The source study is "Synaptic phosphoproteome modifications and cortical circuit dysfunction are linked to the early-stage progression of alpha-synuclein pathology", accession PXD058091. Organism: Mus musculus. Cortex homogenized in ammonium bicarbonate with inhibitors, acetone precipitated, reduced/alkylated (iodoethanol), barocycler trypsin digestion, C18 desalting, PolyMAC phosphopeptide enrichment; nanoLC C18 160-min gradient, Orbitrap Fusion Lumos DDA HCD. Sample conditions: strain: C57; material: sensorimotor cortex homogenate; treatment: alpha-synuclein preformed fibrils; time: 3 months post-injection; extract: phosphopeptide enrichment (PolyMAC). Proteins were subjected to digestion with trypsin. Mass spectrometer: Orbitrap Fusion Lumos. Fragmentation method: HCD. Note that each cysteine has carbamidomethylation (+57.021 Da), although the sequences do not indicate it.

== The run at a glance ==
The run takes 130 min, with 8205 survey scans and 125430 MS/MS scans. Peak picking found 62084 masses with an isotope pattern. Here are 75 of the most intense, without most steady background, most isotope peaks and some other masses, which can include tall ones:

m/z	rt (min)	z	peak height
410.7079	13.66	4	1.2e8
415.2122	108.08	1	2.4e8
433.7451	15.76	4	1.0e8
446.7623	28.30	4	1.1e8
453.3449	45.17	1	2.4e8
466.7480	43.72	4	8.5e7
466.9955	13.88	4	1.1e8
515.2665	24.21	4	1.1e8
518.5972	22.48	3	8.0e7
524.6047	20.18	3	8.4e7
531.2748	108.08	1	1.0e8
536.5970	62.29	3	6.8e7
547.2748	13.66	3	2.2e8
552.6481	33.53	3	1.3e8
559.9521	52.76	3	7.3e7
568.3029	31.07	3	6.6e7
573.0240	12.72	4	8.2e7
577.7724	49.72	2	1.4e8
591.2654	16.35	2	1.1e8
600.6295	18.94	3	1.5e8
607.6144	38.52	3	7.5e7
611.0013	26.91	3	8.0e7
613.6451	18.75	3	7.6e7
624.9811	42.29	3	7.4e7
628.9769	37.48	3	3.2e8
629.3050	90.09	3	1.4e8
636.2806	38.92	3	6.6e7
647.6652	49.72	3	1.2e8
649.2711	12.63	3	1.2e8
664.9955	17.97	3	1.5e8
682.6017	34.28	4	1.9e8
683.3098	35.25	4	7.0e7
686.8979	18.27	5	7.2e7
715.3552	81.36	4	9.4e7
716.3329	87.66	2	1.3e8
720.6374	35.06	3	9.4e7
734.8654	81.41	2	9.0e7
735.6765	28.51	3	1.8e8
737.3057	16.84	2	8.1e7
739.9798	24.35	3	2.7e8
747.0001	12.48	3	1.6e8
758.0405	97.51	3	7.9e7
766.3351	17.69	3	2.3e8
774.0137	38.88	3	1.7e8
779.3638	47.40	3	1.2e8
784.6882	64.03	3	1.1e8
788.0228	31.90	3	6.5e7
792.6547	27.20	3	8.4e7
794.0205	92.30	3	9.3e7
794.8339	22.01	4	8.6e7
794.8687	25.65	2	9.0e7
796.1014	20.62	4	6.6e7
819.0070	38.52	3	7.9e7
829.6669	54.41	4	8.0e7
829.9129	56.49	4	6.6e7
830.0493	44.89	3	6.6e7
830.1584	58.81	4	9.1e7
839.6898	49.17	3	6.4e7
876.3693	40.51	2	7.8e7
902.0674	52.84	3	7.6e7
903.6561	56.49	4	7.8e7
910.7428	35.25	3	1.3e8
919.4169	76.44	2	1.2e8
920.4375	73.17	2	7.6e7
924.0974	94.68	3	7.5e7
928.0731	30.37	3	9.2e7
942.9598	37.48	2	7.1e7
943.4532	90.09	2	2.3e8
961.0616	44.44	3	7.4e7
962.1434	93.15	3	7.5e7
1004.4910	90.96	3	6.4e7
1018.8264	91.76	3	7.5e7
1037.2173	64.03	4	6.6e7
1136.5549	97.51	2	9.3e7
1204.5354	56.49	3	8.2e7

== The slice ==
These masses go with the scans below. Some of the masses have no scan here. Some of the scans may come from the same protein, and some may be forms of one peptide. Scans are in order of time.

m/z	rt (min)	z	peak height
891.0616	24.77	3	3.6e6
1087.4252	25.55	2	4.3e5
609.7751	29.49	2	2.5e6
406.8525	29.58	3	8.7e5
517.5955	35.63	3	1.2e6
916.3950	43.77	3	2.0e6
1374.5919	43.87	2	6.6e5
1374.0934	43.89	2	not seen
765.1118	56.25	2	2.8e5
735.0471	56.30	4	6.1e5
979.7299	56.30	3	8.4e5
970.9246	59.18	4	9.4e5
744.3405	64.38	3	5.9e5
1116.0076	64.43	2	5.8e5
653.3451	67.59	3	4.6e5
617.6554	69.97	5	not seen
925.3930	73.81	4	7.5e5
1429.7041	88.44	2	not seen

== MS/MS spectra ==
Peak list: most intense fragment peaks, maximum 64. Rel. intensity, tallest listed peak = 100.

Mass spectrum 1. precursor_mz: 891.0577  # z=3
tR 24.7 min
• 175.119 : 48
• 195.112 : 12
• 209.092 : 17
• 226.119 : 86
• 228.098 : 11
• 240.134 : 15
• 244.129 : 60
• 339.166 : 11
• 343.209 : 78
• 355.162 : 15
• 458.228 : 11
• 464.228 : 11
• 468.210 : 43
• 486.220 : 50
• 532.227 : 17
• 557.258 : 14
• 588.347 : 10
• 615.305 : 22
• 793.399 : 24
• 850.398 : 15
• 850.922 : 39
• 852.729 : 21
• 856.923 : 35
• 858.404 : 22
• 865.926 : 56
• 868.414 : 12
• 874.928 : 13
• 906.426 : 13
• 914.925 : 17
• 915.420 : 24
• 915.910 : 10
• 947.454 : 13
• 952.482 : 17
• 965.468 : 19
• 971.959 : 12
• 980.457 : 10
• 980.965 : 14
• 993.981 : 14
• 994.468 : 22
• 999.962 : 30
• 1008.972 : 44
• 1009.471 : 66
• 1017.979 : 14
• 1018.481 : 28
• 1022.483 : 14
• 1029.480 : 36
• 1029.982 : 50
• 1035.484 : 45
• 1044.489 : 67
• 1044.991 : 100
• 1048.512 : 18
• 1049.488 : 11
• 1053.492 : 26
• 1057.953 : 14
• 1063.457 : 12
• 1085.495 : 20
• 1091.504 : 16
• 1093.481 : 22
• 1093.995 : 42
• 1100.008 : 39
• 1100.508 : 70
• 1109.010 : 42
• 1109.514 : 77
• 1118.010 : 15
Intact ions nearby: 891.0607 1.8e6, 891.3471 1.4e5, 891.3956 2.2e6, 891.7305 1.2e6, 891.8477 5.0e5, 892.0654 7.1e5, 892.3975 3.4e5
Proposed peptide: [Acetyl]-ADKEAGGGDAGPRETAPTSTYSS[Phospho]PAR
Reliability: 0.30
Alternatives: [Acetyl]-ADKEAGGGDAGPRETAPT[Phospho]STYSSPAR [0.25]; [Acetyl]-ADKEAGGGDAGPRET[Phospho]APTSTYSSPAR [0.20]; [Acetyl]-ADKEAGGGDAGPRETAPTSTYS[Phospho]SPAR [0.10]; none of these [0.15]
The peaks do not settle the modification site.
From: Heat shock 70 kDa protein 12A (Hspa12a, Q8K0U4), if the peptide is right
Fragment annotation (top candidate): 175.119 is y1; 226.119 is internal AGP; 339.166 is b3-H2O; 343.209 is y3; 458.228 is a4; 468.210 is b4-H2O; 486.220 is b4; 557.258 is b5; 858.404 is parent-H3PO4(3+); 865.926 is y17-H3PO4(2+); 980.457 is y20-H3PO4(2+); 980.965 is y20-H3PO4(2+) M+1; 1008.972 is y21-H3PO4(2+); 1009.471 is y21-H3PO4(2+) M+1; 1044.489 is y22-H3PO4(2+); 1044.991 is y22-H3PO4(2+) M+1; 1048.512 is y10-H3PO4; 1057.953 is y21(2+); 1093.481 is y22(2+); 1109.010 is y23-H3PO4(2+); 1109.514 is y23-H3PO4(2+) M+1

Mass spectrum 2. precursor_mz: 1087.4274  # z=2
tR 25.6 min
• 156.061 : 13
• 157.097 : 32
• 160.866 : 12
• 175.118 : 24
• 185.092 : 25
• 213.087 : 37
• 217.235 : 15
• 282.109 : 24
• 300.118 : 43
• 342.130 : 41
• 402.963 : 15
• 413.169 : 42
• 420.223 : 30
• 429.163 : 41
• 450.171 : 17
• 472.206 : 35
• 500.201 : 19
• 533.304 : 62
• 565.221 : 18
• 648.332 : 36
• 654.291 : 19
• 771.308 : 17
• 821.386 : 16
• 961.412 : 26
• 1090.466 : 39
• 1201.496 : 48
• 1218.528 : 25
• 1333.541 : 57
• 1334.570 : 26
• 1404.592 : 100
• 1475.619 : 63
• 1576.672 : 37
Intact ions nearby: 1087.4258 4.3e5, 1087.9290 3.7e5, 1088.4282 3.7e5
Proposed peptide: SPDEATAADQES[Phospho]EDDLSASR
Reliability: 0.99
Alternatives: none close
From: FERM, ARHGEF and pleckstrin domain-containing protein 1 (Farp1, F8VPU2)
Fragment annotation: 157.097 is a2; 175.118 is y1; 185.092 is b2; 213.087 is internal PD; 282.109 is b3-H2O; 300.118 is b3; 342.130 is internal PDE; 413.169 is internal PDEA; 420.223 is y4; 429.163 is b4; 472.206 is a5; 500.201 is b5; 533.304 is y5; 648.332 is y6; 961.412 is y9-H3PO4; 1090.466 is y10-H3PO4; 1218.528 is y11-H3PO4; 1333.541 is y12-H3PO4; 1404.592 is y13-H3PO4; 1475.619 is y14-H3PO4; 1576.672 is y15-H3PO4

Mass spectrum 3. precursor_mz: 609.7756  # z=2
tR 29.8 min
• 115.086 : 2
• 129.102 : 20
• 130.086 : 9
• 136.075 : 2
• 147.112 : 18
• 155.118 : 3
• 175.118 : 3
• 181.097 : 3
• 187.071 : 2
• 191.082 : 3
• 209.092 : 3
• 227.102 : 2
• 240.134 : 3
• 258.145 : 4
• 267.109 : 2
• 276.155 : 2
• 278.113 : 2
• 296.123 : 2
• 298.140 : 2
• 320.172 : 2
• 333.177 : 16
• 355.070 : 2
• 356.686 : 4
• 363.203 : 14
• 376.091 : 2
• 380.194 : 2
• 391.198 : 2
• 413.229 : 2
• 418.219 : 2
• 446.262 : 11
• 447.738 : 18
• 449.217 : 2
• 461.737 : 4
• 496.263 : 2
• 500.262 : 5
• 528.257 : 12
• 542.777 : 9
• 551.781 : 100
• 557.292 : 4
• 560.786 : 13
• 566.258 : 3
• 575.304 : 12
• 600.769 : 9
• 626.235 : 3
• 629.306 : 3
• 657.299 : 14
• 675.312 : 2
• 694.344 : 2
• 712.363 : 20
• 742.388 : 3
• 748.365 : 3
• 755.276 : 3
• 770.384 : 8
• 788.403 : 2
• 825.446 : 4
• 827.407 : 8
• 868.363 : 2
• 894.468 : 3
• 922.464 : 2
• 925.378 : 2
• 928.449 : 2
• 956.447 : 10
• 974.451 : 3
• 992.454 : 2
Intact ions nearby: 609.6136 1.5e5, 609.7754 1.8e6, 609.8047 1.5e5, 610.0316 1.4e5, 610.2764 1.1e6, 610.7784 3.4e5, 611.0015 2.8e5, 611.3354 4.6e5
Proposed peptide: EPS[Phospho]LHEIGEK
Reliability: 0.99
Alternatives: none close
From: Fibroblast growth factor 12 (Fgf12, P61329)
Fragment annotation: 129.102 is y1-H2O; 130.086 is y1-NH3; 147.112 is y1; 187.071 is internal GE; 209.092 is b2-H2O; 227.102 is b2; 258.145 is y2-H2O; 267.109 is internal HE; 276.155 is y2; 296.123 is b3-H3PO4; 333.177 is y3; 356.686 is y6(2+); 376.091 is b3-H2O; 380.194 is internal LHE; 413.229 is y7(2+); 446.262 is y4; 447.738 is y8-H3PO4(2+); 496.263 is y9-H3PO4(2+); 557.292 is y5-H2O; 560.786 is parent-H3PO4(2+); 575.304 is y5; 600.769 is parent-H2O(2+); 626.235 is b5-H2O; 675.312 is b6-H3PO4; 694.344 is y6-H2O; 712.363 is y6; 755.276 is b6-H2O; 788.403 is b7-H3PO4; 825.446 is y7; 868.363 is b7-H2O; 894.468 is y8-H3PO4; 925.378 is b8-H2O; 974.451 is b9-H3PO4; 992.454 is y8

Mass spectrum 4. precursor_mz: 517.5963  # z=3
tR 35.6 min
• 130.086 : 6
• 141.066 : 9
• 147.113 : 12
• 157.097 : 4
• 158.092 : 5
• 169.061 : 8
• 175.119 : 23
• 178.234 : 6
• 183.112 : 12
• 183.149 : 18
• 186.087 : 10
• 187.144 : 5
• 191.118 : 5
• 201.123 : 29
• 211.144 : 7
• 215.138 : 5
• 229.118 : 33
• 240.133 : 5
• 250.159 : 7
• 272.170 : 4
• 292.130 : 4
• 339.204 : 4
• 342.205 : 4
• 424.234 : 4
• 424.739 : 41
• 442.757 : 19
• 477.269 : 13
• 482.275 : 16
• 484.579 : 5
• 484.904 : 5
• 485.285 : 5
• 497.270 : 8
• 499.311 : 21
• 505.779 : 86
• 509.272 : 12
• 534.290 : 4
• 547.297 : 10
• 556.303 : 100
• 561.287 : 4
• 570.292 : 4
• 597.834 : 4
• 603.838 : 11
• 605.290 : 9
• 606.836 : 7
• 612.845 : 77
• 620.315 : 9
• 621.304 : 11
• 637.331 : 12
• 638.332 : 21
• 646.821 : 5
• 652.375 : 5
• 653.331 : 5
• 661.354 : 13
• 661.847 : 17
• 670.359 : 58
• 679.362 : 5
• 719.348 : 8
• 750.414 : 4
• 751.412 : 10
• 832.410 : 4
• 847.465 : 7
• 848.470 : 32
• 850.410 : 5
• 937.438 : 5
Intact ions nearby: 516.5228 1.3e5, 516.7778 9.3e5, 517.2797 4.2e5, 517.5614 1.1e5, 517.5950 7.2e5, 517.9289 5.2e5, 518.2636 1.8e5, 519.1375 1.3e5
Proposed peptide: LDLTGS[Phospho]GGTAVPARR
Reliability: 0.98
Alternatives: none close
From: Heat shock 70 kDa protein 12A (Hspa12a, Q8K0U4)
Fragment annotation: 158.092 is y1-NH3; 175.119 is y1; 187.144 is internal LT-CO; 201.123 is a2; 215.138 is internal LT; 229.118 is b2; 250.159 is y4(2+); 339.204 is internal AVPA; 342.205 is b3; 442.757 is y9(2+); 477.269 is y10-H3PO4(2+); 499.311 is y4; 505.779 is y11-H3PO4(2+); 556.303 is y12-H3PO4(2+); 605.290 is y12(2+); 612.845 is y13-H3PO4(2+); 670.359 is y14-H3PO4(2+); 719.348 is y14(2+)
Probably co-isolated: ANPIQGFSAK, charge 2, m/z 516.78; its peaks: 147.113 is y1; 186.087 is b2; 509.272 is y5; 637.331 is y6; 750.414 is y7; 847.465 is y8

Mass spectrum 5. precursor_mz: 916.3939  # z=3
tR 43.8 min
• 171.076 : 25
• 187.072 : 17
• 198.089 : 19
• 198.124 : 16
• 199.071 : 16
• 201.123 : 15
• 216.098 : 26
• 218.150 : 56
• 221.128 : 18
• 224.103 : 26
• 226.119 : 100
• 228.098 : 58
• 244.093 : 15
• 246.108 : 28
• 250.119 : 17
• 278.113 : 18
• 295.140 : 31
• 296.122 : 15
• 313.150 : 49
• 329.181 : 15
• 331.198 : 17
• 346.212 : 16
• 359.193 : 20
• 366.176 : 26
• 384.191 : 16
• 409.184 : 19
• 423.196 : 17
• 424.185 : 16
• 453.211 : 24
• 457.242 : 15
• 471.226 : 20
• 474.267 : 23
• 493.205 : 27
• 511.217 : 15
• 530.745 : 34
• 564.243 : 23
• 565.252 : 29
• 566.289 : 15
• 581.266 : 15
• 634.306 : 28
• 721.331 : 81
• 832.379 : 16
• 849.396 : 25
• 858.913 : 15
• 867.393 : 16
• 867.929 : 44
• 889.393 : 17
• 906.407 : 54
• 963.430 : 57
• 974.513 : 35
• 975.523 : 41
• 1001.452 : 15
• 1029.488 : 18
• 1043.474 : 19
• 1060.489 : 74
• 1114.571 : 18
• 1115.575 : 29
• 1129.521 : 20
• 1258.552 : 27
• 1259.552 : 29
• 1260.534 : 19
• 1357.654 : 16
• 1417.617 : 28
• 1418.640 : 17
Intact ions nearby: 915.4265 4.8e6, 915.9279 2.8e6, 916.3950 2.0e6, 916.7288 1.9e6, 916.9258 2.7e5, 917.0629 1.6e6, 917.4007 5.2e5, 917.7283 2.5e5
Proposed peptide: QSPQSASLTFGEGTES[Phospho]PGGQSCQQAK
Reliability: 0.80
Alternatives: QSPQSAS[Phospho]LTFGEGTESPGGQSCQQAK [0.10]; QSPQSASLT[Phospho]FGEGTESPGGQSCQQAK [0.05]
The peaks do not settle the modification site.
From: FERM, ARHGEF and pleckstrin domain-containing protein 1 (Farp1, F8VPU2)
Fragment annotation (top candidate): 187.072 is internal GE; 198.089 is b2-H2O; 198.124 is internal PQ-CO; 199.071 is b2-NH3; 201.123 is y2-NH3; 216.098 is b2; 218.150 is y2; 226.119 is internal PQ; 228.098 is internal SAS-H2O; 244.093 is internal GEG; 246.108 is internal SAS; 295.140 is b3-H2O; 296.122 is b3-NH3; 313.150 is b3; 329.181 is y3-NH3; 346.212 is y3; 359.193 is internal SASL; 384.191 is internal PQSA; 423.196 is b4-H2O; 424.185 is b4-NH3; 457.242 is y4-NH3; 474.267 is y4; 511.217 is b5-NH3; 530.745 is y10(2+); 565.252 is y11-H3PO4(2+); 581.266 is b6-H2O; 634.306 is y5; 721.331 is y6; 849.396 is y7; 889.393 is y8-NH3; 906.407 is y8; 963.430 is y9; 1029.488 is b10-H2O; 1060.489 is y10; 1129.521 is y11-H3PO4; 1258.552 is y12-H3PO4; 1259.552 is y12-H3PO4 M+1

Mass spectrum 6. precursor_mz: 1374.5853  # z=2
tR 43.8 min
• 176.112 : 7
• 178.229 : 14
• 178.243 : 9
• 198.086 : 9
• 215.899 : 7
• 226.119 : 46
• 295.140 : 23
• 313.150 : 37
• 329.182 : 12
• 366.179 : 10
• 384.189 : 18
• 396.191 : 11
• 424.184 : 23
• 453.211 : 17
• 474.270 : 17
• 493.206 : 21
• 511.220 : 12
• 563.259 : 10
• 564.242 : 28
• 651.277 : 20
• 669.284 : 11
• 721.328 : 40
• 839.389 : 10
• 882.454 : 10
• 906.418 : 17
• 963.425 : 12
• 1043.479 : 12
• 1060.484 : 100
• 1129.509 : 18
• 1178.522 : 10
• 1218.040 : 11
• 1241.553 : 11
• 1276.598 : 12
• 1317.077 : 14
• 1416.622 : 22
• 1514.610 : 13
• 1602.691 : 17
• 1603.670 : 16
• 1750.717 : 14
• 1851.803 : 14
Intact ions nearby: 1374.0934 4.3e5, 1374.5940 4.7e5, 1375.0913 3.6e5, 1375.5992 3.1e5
Proposed peptide: QSPQSASLTFGEGTES[Phospho]PGGQSCQQAK via the M+1 peak
Reliability: 0.85
Alternatives: none of these [0.15]
From: FERM, ARHGEF and pleckstrin domain-containing protein 1 (Farp1, F8VPU2)
Fragment annotation: 198.086 is b2-H2O; 226.119 is internal PQ; 295.140 is b3-H2O; 313.150 is b3; 329.182 is y3-NH3; 384.189 is internal PQSA; 424.184 is b4-NH3; 474.270 is y4; 511.220 is b5-NH3; 669.284 is b7-NH3; 721.328 is y6; 906.418 is y8; 963.425 is y9; 1060.484 is y10; 1129.509 is y11-H3PO4; 1416.622 is y14-H3PO4; 1514.610 is y14; 1602.691 is y16-H3PO4

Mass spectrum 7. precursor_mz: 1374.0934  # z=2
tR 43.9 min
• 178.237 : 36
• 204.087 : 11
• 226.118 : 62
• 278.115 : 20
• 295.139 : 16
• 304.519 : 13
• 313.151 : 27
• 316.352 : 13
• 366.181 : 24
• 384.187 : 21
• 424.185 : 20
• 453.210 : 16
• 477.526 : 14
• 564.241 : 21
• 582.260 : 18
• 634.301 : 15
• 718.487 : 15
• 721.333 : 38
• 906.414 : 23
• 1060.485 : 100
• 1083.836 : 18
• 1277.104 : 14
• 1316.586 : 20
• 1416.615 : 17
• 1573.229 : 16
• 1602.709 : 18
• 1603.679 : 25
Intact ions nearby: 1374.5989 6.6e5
Proposed peptide: QSPQSASLTFGEGTES[Phospho]PGGQSCQQAK
Reliability: 0.80
Alternatives: QSPQSASLTFGEGT[Phospho]ESPGGQSCQQAK [0.05]
The peaks do not settle the modification site.
From: FERM, ARHGEF and pleckstrin domain-containing protein 1 (Farp1, F8VPU2)
Fragment annotation (top candidate): 226.118 is internal PQ; 295.139 is b3-H2O; 313.151 is b3; 384.187 is internal PQSA; 424.185 is b4-NH3; 582.260 is b6-NH3; 634.301 is y5; 721.333 is y6; 906.414 is y8; 1060.485 is y10; 1416.615 is y14-H3PO4

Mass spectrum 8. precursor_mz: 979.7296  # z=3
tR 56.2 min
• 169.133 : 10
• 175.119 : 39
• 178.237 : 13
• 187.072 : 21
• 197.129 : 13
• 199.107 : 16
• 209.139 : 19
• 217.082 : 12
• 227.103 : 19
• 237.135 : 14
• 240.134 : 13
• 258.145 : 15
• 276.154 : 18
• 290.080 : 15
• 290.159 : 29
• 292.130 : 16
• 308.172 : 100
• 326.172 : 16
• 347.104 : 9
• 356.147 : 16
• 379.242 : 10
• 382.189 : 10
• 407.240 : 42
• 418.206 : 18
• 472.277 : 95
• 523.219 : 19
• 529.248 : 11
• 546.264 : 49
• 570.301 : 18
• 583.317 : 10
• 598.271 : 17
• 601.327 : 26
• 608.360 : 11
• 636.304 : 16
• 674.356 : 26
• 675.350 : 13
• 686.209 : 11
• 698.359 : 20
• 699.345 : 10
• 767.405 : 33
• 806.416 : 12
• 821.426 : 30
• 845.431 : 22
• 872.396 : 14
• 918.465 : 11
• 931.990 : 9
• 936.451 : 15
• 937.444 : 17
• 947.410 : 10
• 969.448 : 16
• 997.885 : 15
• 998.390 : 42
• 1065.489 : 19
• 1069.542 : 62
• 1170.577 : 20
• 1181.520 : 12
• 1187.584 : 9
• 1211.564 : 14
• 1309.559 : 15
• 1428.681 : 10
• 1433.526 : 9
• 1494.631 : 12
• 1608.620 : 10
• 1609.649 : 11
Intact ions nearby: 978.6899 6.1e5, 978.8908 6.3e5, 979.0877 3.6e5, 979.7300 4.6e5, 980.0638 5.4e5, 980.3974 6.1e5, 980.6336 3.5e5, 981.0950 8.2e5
Proposed peptide: GIHVYQFPECDS[Phospho]DEDEDFKQQDR
Reliability: 0.99
Alternatives: none close
From: Septin-5 (Septin5, Q9Z2Q6)
Fragment annotation: 175.119 is y1; 290.159 is b3-H2O; 308.172 is b3; 379.242 is a4; 407.240 is b4; 418.206 is y3; 546.264 is y4; 570.301 is b5; 674.356 is y5; 698.359 is b6; 821.426 is y6; 845.431 is b7; 936.451 is y7; 997.885 is y16-H3PO4(2+); 1065.489 is y8; 1309.559 is y10; 1608.620 is y13-H3PO4

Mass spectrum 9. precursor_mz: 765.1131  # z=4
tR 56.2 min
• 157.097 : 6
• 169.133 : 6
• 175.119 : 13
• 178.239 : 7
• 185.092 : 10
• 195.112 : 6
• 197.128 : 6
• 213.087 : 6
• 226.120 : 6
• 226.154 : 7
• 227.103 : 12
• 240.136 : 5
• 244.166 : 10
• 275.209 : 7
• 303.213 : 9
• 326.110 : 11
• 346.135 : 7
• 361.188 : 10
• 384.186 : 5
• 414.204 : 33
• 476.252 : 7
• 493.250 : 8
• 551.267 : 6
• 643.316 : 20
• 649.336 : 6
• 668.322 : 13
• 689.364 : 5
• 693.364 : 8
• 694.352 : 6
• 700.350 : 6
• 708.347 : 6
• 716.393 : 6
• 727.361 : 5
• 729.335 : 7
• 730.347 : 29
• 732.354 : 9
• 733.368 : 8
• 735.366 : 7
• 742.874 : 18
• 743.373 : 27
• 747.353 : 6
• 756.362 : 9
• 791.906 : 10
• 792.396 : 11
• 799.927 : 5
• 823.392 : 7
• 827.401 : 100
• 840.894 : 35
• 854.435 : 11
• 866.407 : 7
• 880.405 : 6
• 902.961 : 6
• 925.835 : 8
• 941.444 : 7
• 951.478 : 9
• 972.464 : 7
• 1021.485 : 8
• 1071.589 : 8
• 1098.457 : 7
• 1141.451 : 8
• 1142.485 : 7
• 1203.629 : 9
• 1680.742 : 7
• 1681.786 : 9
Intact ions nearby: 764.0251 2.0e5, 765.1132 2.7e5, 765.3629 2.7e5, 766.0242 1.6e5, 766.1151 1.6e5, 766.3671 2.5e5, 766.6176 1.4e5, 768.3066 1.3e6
Proposed peptide: SSGNPS[Phospho]PPALGEGPRPVPPPCVPSGGGAPER
Reliability: 0.55
Alternatives: none of these [0.45]
From: Tetratricopeptide repeat protein 9A (Ttc9, Q3V038), if the peptide is right
Fragment annotation: 175.119 is y1; 226.120 is internal GAP; 346.135 is b4; 384.186 is y3-NH3; 414.204 is y9(2+); 551.267 is internal PPPCV; 643.316 is y7; 730.347 is y8; 791.906 is b17-H3PO4(2+); 827.401 is y9; 840.894 is b17(2+); 880.405 is b18-H2O(2+)

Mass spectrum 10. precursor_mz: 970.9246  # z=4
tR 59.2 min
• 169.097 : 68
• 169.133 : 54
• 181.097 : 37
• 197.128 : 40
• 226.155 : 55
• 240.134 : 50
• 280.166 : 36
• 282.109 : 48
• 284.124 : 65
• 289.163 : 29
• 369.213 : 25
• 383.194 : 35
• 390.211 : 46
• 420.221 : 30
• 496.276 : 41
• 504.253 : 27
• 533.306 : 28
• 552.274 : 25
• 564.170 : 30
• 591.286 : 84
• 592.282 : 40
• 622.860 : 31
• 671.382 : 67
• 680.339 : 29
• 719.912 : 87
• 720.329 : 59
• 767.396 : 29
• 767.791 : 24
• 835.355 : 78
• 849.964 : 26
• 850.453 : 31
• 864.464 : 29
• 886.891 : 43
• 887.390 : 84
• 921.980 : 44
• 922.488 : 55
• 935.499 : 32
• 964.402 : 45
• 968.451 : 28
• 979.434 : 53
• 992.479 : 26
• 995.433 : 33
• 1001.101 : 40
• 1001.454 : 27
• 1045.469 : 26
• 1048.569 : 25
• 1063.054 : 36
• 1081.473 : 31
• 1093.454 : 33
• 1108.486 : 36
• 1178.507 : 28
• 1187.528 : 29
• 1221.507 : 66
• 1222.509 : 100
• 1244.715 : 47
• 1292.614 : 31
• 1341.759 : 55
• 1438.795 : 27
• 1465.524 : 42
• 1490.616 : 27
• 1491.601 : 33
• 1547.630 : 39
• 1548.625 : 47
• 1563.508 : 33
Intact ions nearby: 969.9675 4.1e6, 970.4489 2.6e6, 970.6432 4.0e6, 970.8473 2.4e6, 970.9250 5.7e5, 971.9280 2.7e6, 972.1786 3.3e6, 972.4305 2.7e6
Proposed peptide: SNGPT[Phospho]PELLASSPPDNKSPDEATAADQESEDDLSASR via the M+2 peak
Reliability: 0.15
Alternatives: S[Phospho]N[Deamidated]GPTPELLASSPPDNKSPDEATAADQESEDDLSASR via the M+1 peak [0.15]; SNGPTPELLASS[Phospho]PPDNKSPDEATAADQESEDDLSASR via the M+2 peak [0.10]; S[Phospho]NGPTPELLASSPPDNKSPDEATAADQESEDDLSASR via the M+2 peak [0.05]; none of these [0.55]
From: FERM, ARHGEF and pleckstrin domain-containing protein 1 (Farp1, F8VPU2), if the peptide is right
Fragment annotation (top candidate): 420.221 is y4; 533.306 is y5; 979.434 is y9; 1108.486 is y10

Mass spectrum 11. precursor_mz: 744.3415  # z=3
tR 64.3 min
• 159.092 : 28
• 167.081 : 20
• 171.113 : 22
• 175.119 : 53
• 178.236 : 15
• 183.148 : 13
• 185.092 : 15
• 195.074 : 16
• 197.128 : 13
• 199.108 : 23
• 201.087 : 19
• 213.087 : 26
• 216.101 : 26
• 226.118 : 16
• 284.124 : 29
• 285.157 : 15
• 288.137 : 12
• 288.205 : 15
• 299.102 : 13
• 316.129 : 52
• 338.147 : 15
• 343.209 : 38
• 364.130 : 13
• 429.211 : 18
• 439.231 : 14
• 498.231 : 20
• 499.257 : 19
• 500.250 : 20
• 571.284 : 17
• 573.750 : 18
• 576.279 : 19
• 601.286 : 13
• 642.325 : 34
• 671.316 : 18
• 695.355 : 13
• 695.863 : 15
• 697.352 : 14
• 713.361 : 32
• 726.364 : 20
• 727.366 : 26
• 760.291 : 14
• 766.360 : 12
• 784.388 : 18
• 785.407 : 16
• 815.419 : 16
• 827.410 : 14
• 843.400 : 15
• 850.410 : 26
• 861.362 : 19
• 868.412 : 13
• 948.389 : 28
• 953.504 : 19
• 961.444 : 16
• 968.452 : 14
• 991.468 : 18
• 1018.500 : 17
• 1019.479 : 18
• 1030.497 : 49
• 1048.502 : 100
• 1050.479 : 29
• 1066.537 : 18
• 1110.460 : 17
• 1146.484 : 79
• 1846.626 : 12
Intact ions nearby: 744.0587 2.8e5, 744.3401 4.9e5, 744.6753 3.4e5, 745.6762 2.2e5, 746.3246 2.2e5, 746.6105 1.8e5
Proposed peptide: WEIAAAAAETAPTSTYSS[Phospho]PAR
Reliability: 0.85
Alternatives: WEIAAAAAETAPTSTYS[Phospho]SPAR [0.10]
The peaks do not settle the modification site.
From: a variant or close relative of Heat shock 70 kDa protein 12A (Hspa12a, Q8K0U4)
Fragment annotation (top candidate): 159.092 is imm(W); 171.113 is internal PT-CO; 175.119 is y1; 199.108 is internal PT; 201.087 is internal AE; 285.157 is internal AAAA; 288.137 is a2; 316.129 is b2; 343.209 is y3; 429.211 is b3; 499.257 is y5-H3PO4; 500.250 is b4; 571.284 is b5; 573.750 is y10(2+); 642.325 is b6; 695.355 is b7-H2O; 713.361 is b7; 760.291 is y6; 784.388 is b8; 850.410 is y8-H3PO4; 861.362 is y7; 948.389 is y8; 1048.502 is y10-H3PO4; 1146.484 is y10

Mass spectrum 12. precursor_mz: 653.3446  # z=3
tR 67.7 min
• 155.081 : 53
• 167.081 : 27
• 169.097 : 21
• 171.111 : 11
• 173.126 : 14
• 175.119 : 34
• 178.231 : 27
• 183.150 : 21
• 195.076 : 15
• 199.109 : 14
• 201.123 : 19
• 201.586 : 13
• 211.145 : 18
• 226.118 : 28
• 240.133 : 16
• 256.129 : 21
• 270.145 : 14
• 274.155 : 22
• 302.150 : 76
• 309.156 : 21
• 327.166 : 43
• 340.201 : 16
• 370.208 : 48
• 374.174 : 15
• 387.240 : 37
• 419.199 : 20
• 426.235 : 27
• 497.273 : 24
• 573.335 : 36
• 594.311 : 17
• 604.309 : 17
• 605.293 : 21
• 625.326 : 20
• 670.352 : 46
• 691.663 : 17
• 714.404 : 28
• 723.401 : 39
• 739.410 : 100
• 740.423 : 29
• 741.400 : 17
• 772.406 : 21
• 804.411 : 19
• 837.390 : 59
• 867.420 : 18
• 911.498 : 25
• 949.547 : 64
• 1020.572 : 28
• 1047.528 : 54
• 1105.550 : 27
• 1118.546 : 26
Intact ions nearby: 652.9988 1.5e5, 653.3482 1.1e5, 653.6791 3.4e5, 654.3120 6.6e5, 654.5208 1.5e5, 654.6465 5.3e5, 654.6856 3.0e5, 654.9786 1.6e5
Proposed peptide: GPFLPASAVAPIPS[Phospho]PSNKK
Reliability: 0.98
Alternatives: none close
From: FAST kinase domain-containing protein 4 (Tbrg4, Q91YM4)
Fragment annotation: 155.081 is b2; 169.097 is internal PA; 171.111 is internal AV; 183.150 is internal LP-CO; 211.145 is internal LP; 256.129 is internal PAS; 274.155 is a3; 302.150 is b3; 327.166 is internal PASA; 370.208 is y7-H3PO4(2+); 419.199 is y7(2+); 426.235 is internal PASAV; 497.273 is internal PASAVA; 573.335 is y5; 670.352 is b7; 723.401 is y15-H3PO4(2+); 739.410 is y7-H3PO4; 741.400 is b8; 772.406 is y15(2+); 837.390 is y7; 911.498 is b10; 949.547 is y9-H3PO4; 1020.572 is y10-H3PO4; 1047.528 is y9; 1118.546 is y10

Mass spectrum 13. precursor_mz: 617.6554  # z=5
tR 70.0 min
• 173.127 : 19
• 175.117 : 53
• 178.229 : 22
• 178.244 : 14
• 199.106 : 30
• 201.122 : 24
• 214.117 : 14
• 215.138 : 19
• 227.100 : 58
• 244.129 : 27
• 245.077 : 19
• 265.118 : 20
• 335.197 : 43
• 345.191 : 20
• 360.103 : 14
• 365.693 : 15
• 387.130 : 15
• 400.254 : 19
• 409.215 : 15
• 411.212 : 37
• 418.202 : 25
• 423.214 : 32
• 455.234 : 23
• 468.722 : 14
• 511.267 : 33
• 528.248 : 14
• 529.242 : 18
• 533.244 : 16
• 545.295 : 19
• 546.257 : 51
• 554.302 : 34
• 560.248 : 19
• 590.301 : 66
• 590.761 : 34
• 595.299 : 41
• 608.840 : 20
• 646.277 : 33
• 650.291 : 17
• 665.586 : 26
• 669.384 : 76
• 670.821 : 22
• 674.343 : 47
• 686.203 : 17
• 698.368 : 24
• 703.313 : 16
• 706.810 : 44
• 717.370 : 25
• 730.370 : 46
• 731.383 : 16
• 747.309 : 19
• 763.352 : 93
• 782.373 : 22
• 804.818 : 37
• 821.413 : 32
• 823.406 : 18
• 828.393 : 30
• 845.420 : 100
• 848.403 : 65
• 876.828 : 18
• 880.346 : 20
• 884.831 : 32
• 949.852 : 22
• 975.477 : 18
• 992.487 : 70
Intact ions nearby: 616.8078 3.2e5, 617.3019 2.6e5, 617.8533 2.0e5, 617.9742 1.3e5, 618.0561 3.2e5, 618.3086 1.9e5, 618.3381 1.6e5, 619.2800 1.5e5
Compared with scan 8, this peptide measures about 147.07 Da heavier. Recurring here: scan 8's y1, y3, y4, y5 and y6. Moved by the same mass: that scan's b3 to 455.234 (b4 here), b4 to 554.302 (b5 here), b5 to 717.370 (b6 here), b6 to 845.420 (b7 here), b7 to 992.487 (b8 here).
Proposed peptide: FGIHVYQFPECDS[Phospho]DEDEDFKQQDR
Reliability: 0.99
Alternatives: none close
From: Septin-5 (Septin5, Q9Z2Q6)
Fragment annotation: 175.117 is y1; 265.118 is y4-NH3(2+); 387.130 is internal PEC; 411.212 is y6(2+); 418.202 is y3; 423.214 is b7(2+); 455.234 is b4; 468.722 is y7(2+); 528.248 is y4-H2O; 533.244 is y8(2+); 546.257 is y4; 554.302 is b5; 590.761 is y9(2+); 646.277 is y10-H2O(2+); 674.343 is y5; 717.370 is b6; 747.309 is y12-H3PO4(2+); 804.818 is y13-H3PO4(2+); 821.413 is y6; 828.393 is b7-NH3; 845.420 is b7; 884.831 is y14-H3PO4(2+); 992.487 is b8

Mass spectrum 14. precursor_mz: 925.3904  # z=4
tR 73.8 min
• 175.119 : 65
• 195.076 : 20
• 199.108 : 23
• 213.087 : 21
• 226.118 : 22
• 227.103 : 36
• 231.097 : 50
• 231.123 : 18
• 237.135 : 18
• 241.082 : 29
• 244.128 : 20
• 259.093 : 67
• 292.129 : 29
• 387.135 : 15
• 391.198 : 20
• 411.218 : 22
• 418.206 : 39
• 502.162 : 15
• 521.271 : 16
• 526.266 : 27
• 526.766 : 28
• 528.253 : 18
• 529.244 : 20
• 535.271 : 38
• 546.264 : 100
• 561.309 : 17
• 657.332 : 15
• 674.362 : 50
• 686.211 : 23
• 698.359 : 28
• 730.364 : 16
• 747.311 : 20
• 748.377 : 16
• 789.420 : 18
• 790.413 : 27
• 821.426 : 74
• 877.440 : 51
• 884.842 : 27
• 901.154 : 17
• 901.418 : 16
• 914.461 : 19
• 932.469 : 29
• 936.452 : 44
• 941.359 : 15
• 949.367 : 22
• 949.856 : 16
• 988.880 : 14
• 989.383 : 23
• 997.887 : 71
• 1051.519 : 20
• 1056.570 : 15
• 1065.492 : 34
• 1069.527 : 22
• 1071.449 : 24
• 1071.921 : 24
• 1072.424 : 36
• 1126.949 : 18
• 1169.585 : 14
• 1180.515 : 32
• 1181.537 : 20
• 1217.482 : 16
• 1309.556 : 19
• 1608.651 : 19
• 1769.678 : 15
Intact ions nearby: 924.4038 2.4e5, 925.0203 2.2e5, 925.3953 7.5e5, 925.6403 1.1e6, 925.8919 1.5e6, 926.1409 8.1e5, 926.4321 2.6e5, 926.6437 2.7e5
Compared with scan 13, the neutral mass is about 614.29 Da heavier. Shared peaks include that scan's y1, y3, y4, y6 and y6(2+). Shifted by that mass, divided by the ion's charge: that scan's b4 to 1069.527 (b9 here), b7(2+) to 730.364 (b12(2+) here).
Proposed peptide: EEIDKFGIHVYQFPECDS[Phospho]DEDEDFKQQDR
Reliability: 0.99
Alternatives: none close
From: Septin-5 (Septin5, Q9Z2Q6)
Fragment annotation: 175.119 is y1; 199.108 is internal PE-CO; 227.103 is internal PE; 231.097 is a2; 237.135 is internal HV; 241.082 is b2-H2O; 244.128 is internal DK; 259.093 is b2; 292.129 is internal YQ; 387.135 is internal PEC; 391.198 is internal DKF; 411.218 is y6(2+); 418.206 is y3; 502.162 is internal PECD; 526.266 is b9-H2O(2+); 526.766 is b9-NH3(2+); 528.253 is y4-H2O; 529.244 is y4-NH3; 535.271 is b9(2+); 546.264 is y4; 657.332 is y5-NH3; 674.362 is y5; 730.364 is b12(2+); 747.311 is y12-H3PO4(2+); 821.426 is y6; 884.842 is y14-H3PO4(2+); 914.461 is b8-H2O; 932.469 is b8; 936.452 is y7; 949.367 is y15-H3PO4(2+); 997.887 is y16-H3PO4(2+); 1051.519 is b9-H2O; 1065.492 is y8; 1069.527 is b9; 1071.449 is y25(3+); 1180.515 is y9; 1309.556 is y10; 1608.651 is y13-H3PO4

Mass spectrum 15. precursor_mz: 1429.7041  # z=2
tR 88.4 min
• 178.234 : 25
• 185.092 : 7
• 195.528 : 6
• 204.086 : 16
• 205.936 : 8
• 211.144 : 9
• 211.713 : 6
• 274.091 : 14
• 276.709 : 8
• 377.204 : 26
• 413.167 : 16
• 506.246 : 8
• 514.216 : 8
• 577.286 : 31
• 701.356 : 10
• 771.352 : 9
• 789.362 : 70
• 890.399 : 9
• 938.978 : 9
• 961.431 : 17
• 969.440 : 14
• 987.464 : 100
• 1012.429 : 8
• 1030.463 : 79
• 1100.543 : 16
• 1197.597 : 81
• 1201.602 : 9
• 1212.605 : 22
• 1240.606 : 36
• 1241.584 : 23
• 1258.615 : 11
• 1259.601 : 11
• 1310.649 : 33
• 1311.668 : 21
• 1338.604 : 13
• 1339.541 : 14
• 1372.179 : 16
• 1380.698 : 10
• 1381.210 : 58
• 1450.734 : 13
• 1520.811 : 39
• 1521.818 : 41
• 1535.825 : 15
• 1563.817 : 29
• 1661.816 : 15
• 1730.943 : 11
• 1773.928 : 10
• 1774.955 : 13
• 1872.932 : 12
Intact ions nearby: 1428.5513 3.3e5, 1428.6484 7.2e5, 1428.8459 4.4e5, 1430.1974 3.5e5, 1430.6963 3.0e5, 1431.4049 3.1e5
Proposed peptide: LTQDSRMES[Phospho]PIPILPLPTPDAETEK
Reliability: 0.99
Alternatives: none close
From: Septin-5 (Septin5, Q9Z2Q6)
Fragment annotation: 211.144 is internal PI; 377.204 is y3; 413.167 is internal PDAE; 506.246 is y4; 514.216 is internal PDAET; 577.286 is y5; 701.356 is b6; 771.352 is y7-H2O; 789.362 is y7; 890.399 is y8; 961.431 is b8; 969.440 is y9-H2O; 987.464 is y9; 1030.463 is b9-H3PO4; 1100.543 is y10; 1197.597 is y11; 1240.606 is b11-H3PO4; 1241.584 is b22(2+); 1258.615 is y22(2+); 1380.698 is parent-H3PO4(2+); 1450.734 is b13-H3PO4; 1520.811 is y14; 1521.818 is y14 M+1; 1563.817 is b14-H3PO4; 1661.816 is b14; 1730.943 is y16; 1773.928 is b16-H3PO4

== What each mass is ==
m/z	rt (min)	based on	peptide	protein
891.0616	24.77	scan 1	[Acetyl]-ADKEAGGGDAGPRETAPTSTYSS[Phospho]PAR (only a guess)	Hspa12a, if the peptide is right
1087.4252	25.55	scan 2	SPDEATAADQES[Phospho]EDDLSASR	Farp1
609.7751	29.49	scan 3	EPS[Phospho]LHEIGEK	Fgf12
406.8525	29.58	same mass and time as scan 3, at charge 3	EPS[Phospho]LHEIGEK	Fgf12
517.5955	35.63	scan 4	LDLTGS[Phospho]GGTAVPARR	Hspa12a
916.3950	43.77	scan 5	QSPQSASLTFGEGTES[Phospho]PGGQSCQQAK (site uncertain)	Farp1
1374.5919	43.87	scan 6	QSPQSASLTFGEGTES[Phospho]PGGQSCQQAK via the M+1 peak	Farp1
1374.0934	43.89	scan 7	QSPQSASLTFGEGTES[Phospho]PGGQSCQQAK (site uncertain)	Farp1
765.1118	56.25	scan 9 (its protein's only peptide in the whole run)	SSGNPS[Phospho]PPALGEGPRPVPPPCVPSGGGAPER (uncertain)	Ttc9, if the peptide is right (rests on one peptide)
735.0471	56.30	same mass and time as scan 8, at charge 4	GIHVYQFPECDS[Phospho]DEDEDFKQQDR	Septin5
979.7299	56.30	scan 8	GIHVYQFPECDS[Phospho]DEDEDFKQQDR	Septin5
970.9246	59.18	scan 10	SNGPT[Phospho]PELLASSPPDNKSPDEATAADQESEDDLSASR via the M+2 peak (only a guess)	Farp1, if the peptide is right
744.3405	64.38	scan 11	WEIAAAAAETAPTSTYSS[Phospho]PAR (site uncertain)	a variant or close relative of Hspa12a
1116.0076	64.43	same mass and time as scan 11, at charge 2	WEIAAAAAETAPTSTYSS[Phospho]PAR (site uncertain)	a variant or close relative of Hspa12a
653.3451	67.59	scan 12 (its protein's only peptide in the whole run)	GPFLPASAVAPIPS[Phospho]PSNKK	Tbrg4 (rests on one peptide)
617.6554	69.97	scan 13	FGIHVYQFPECDS[Phospho]DEDEDFKQQDR	Septin5
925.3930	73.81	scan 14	EEIDKFGIHVYQFPECDS[Phospho]DEDEDFKQQDR	Septin5
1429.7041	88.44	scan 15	LTQDSRMES[Phospho]PIPILPLPTPDAETEK	Septin5

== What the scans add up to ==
- Scans 2, 5, 6 and 7: 2 peptides of FERM, ARHGEF and pleckstrin domain-containing protein 1 (Farp1, F8VPU2). These scans cover residues 388-413 and 881-900 of its 1048 residues. Scan 10 may belong here too.
- Scans 4 and 11: 2 peptides of Heat shock 70 kDa protein 12A (Hspa12a, Q8K0U4) or of its close relatives. Scan 1 may belong here too.
- Scans 8, 13, 14 and 15: 4 peptides of Septin-5 (Septin5, Q9Z2Q6). These scans cover residues 208-236 and 319-343 of its 369 residues.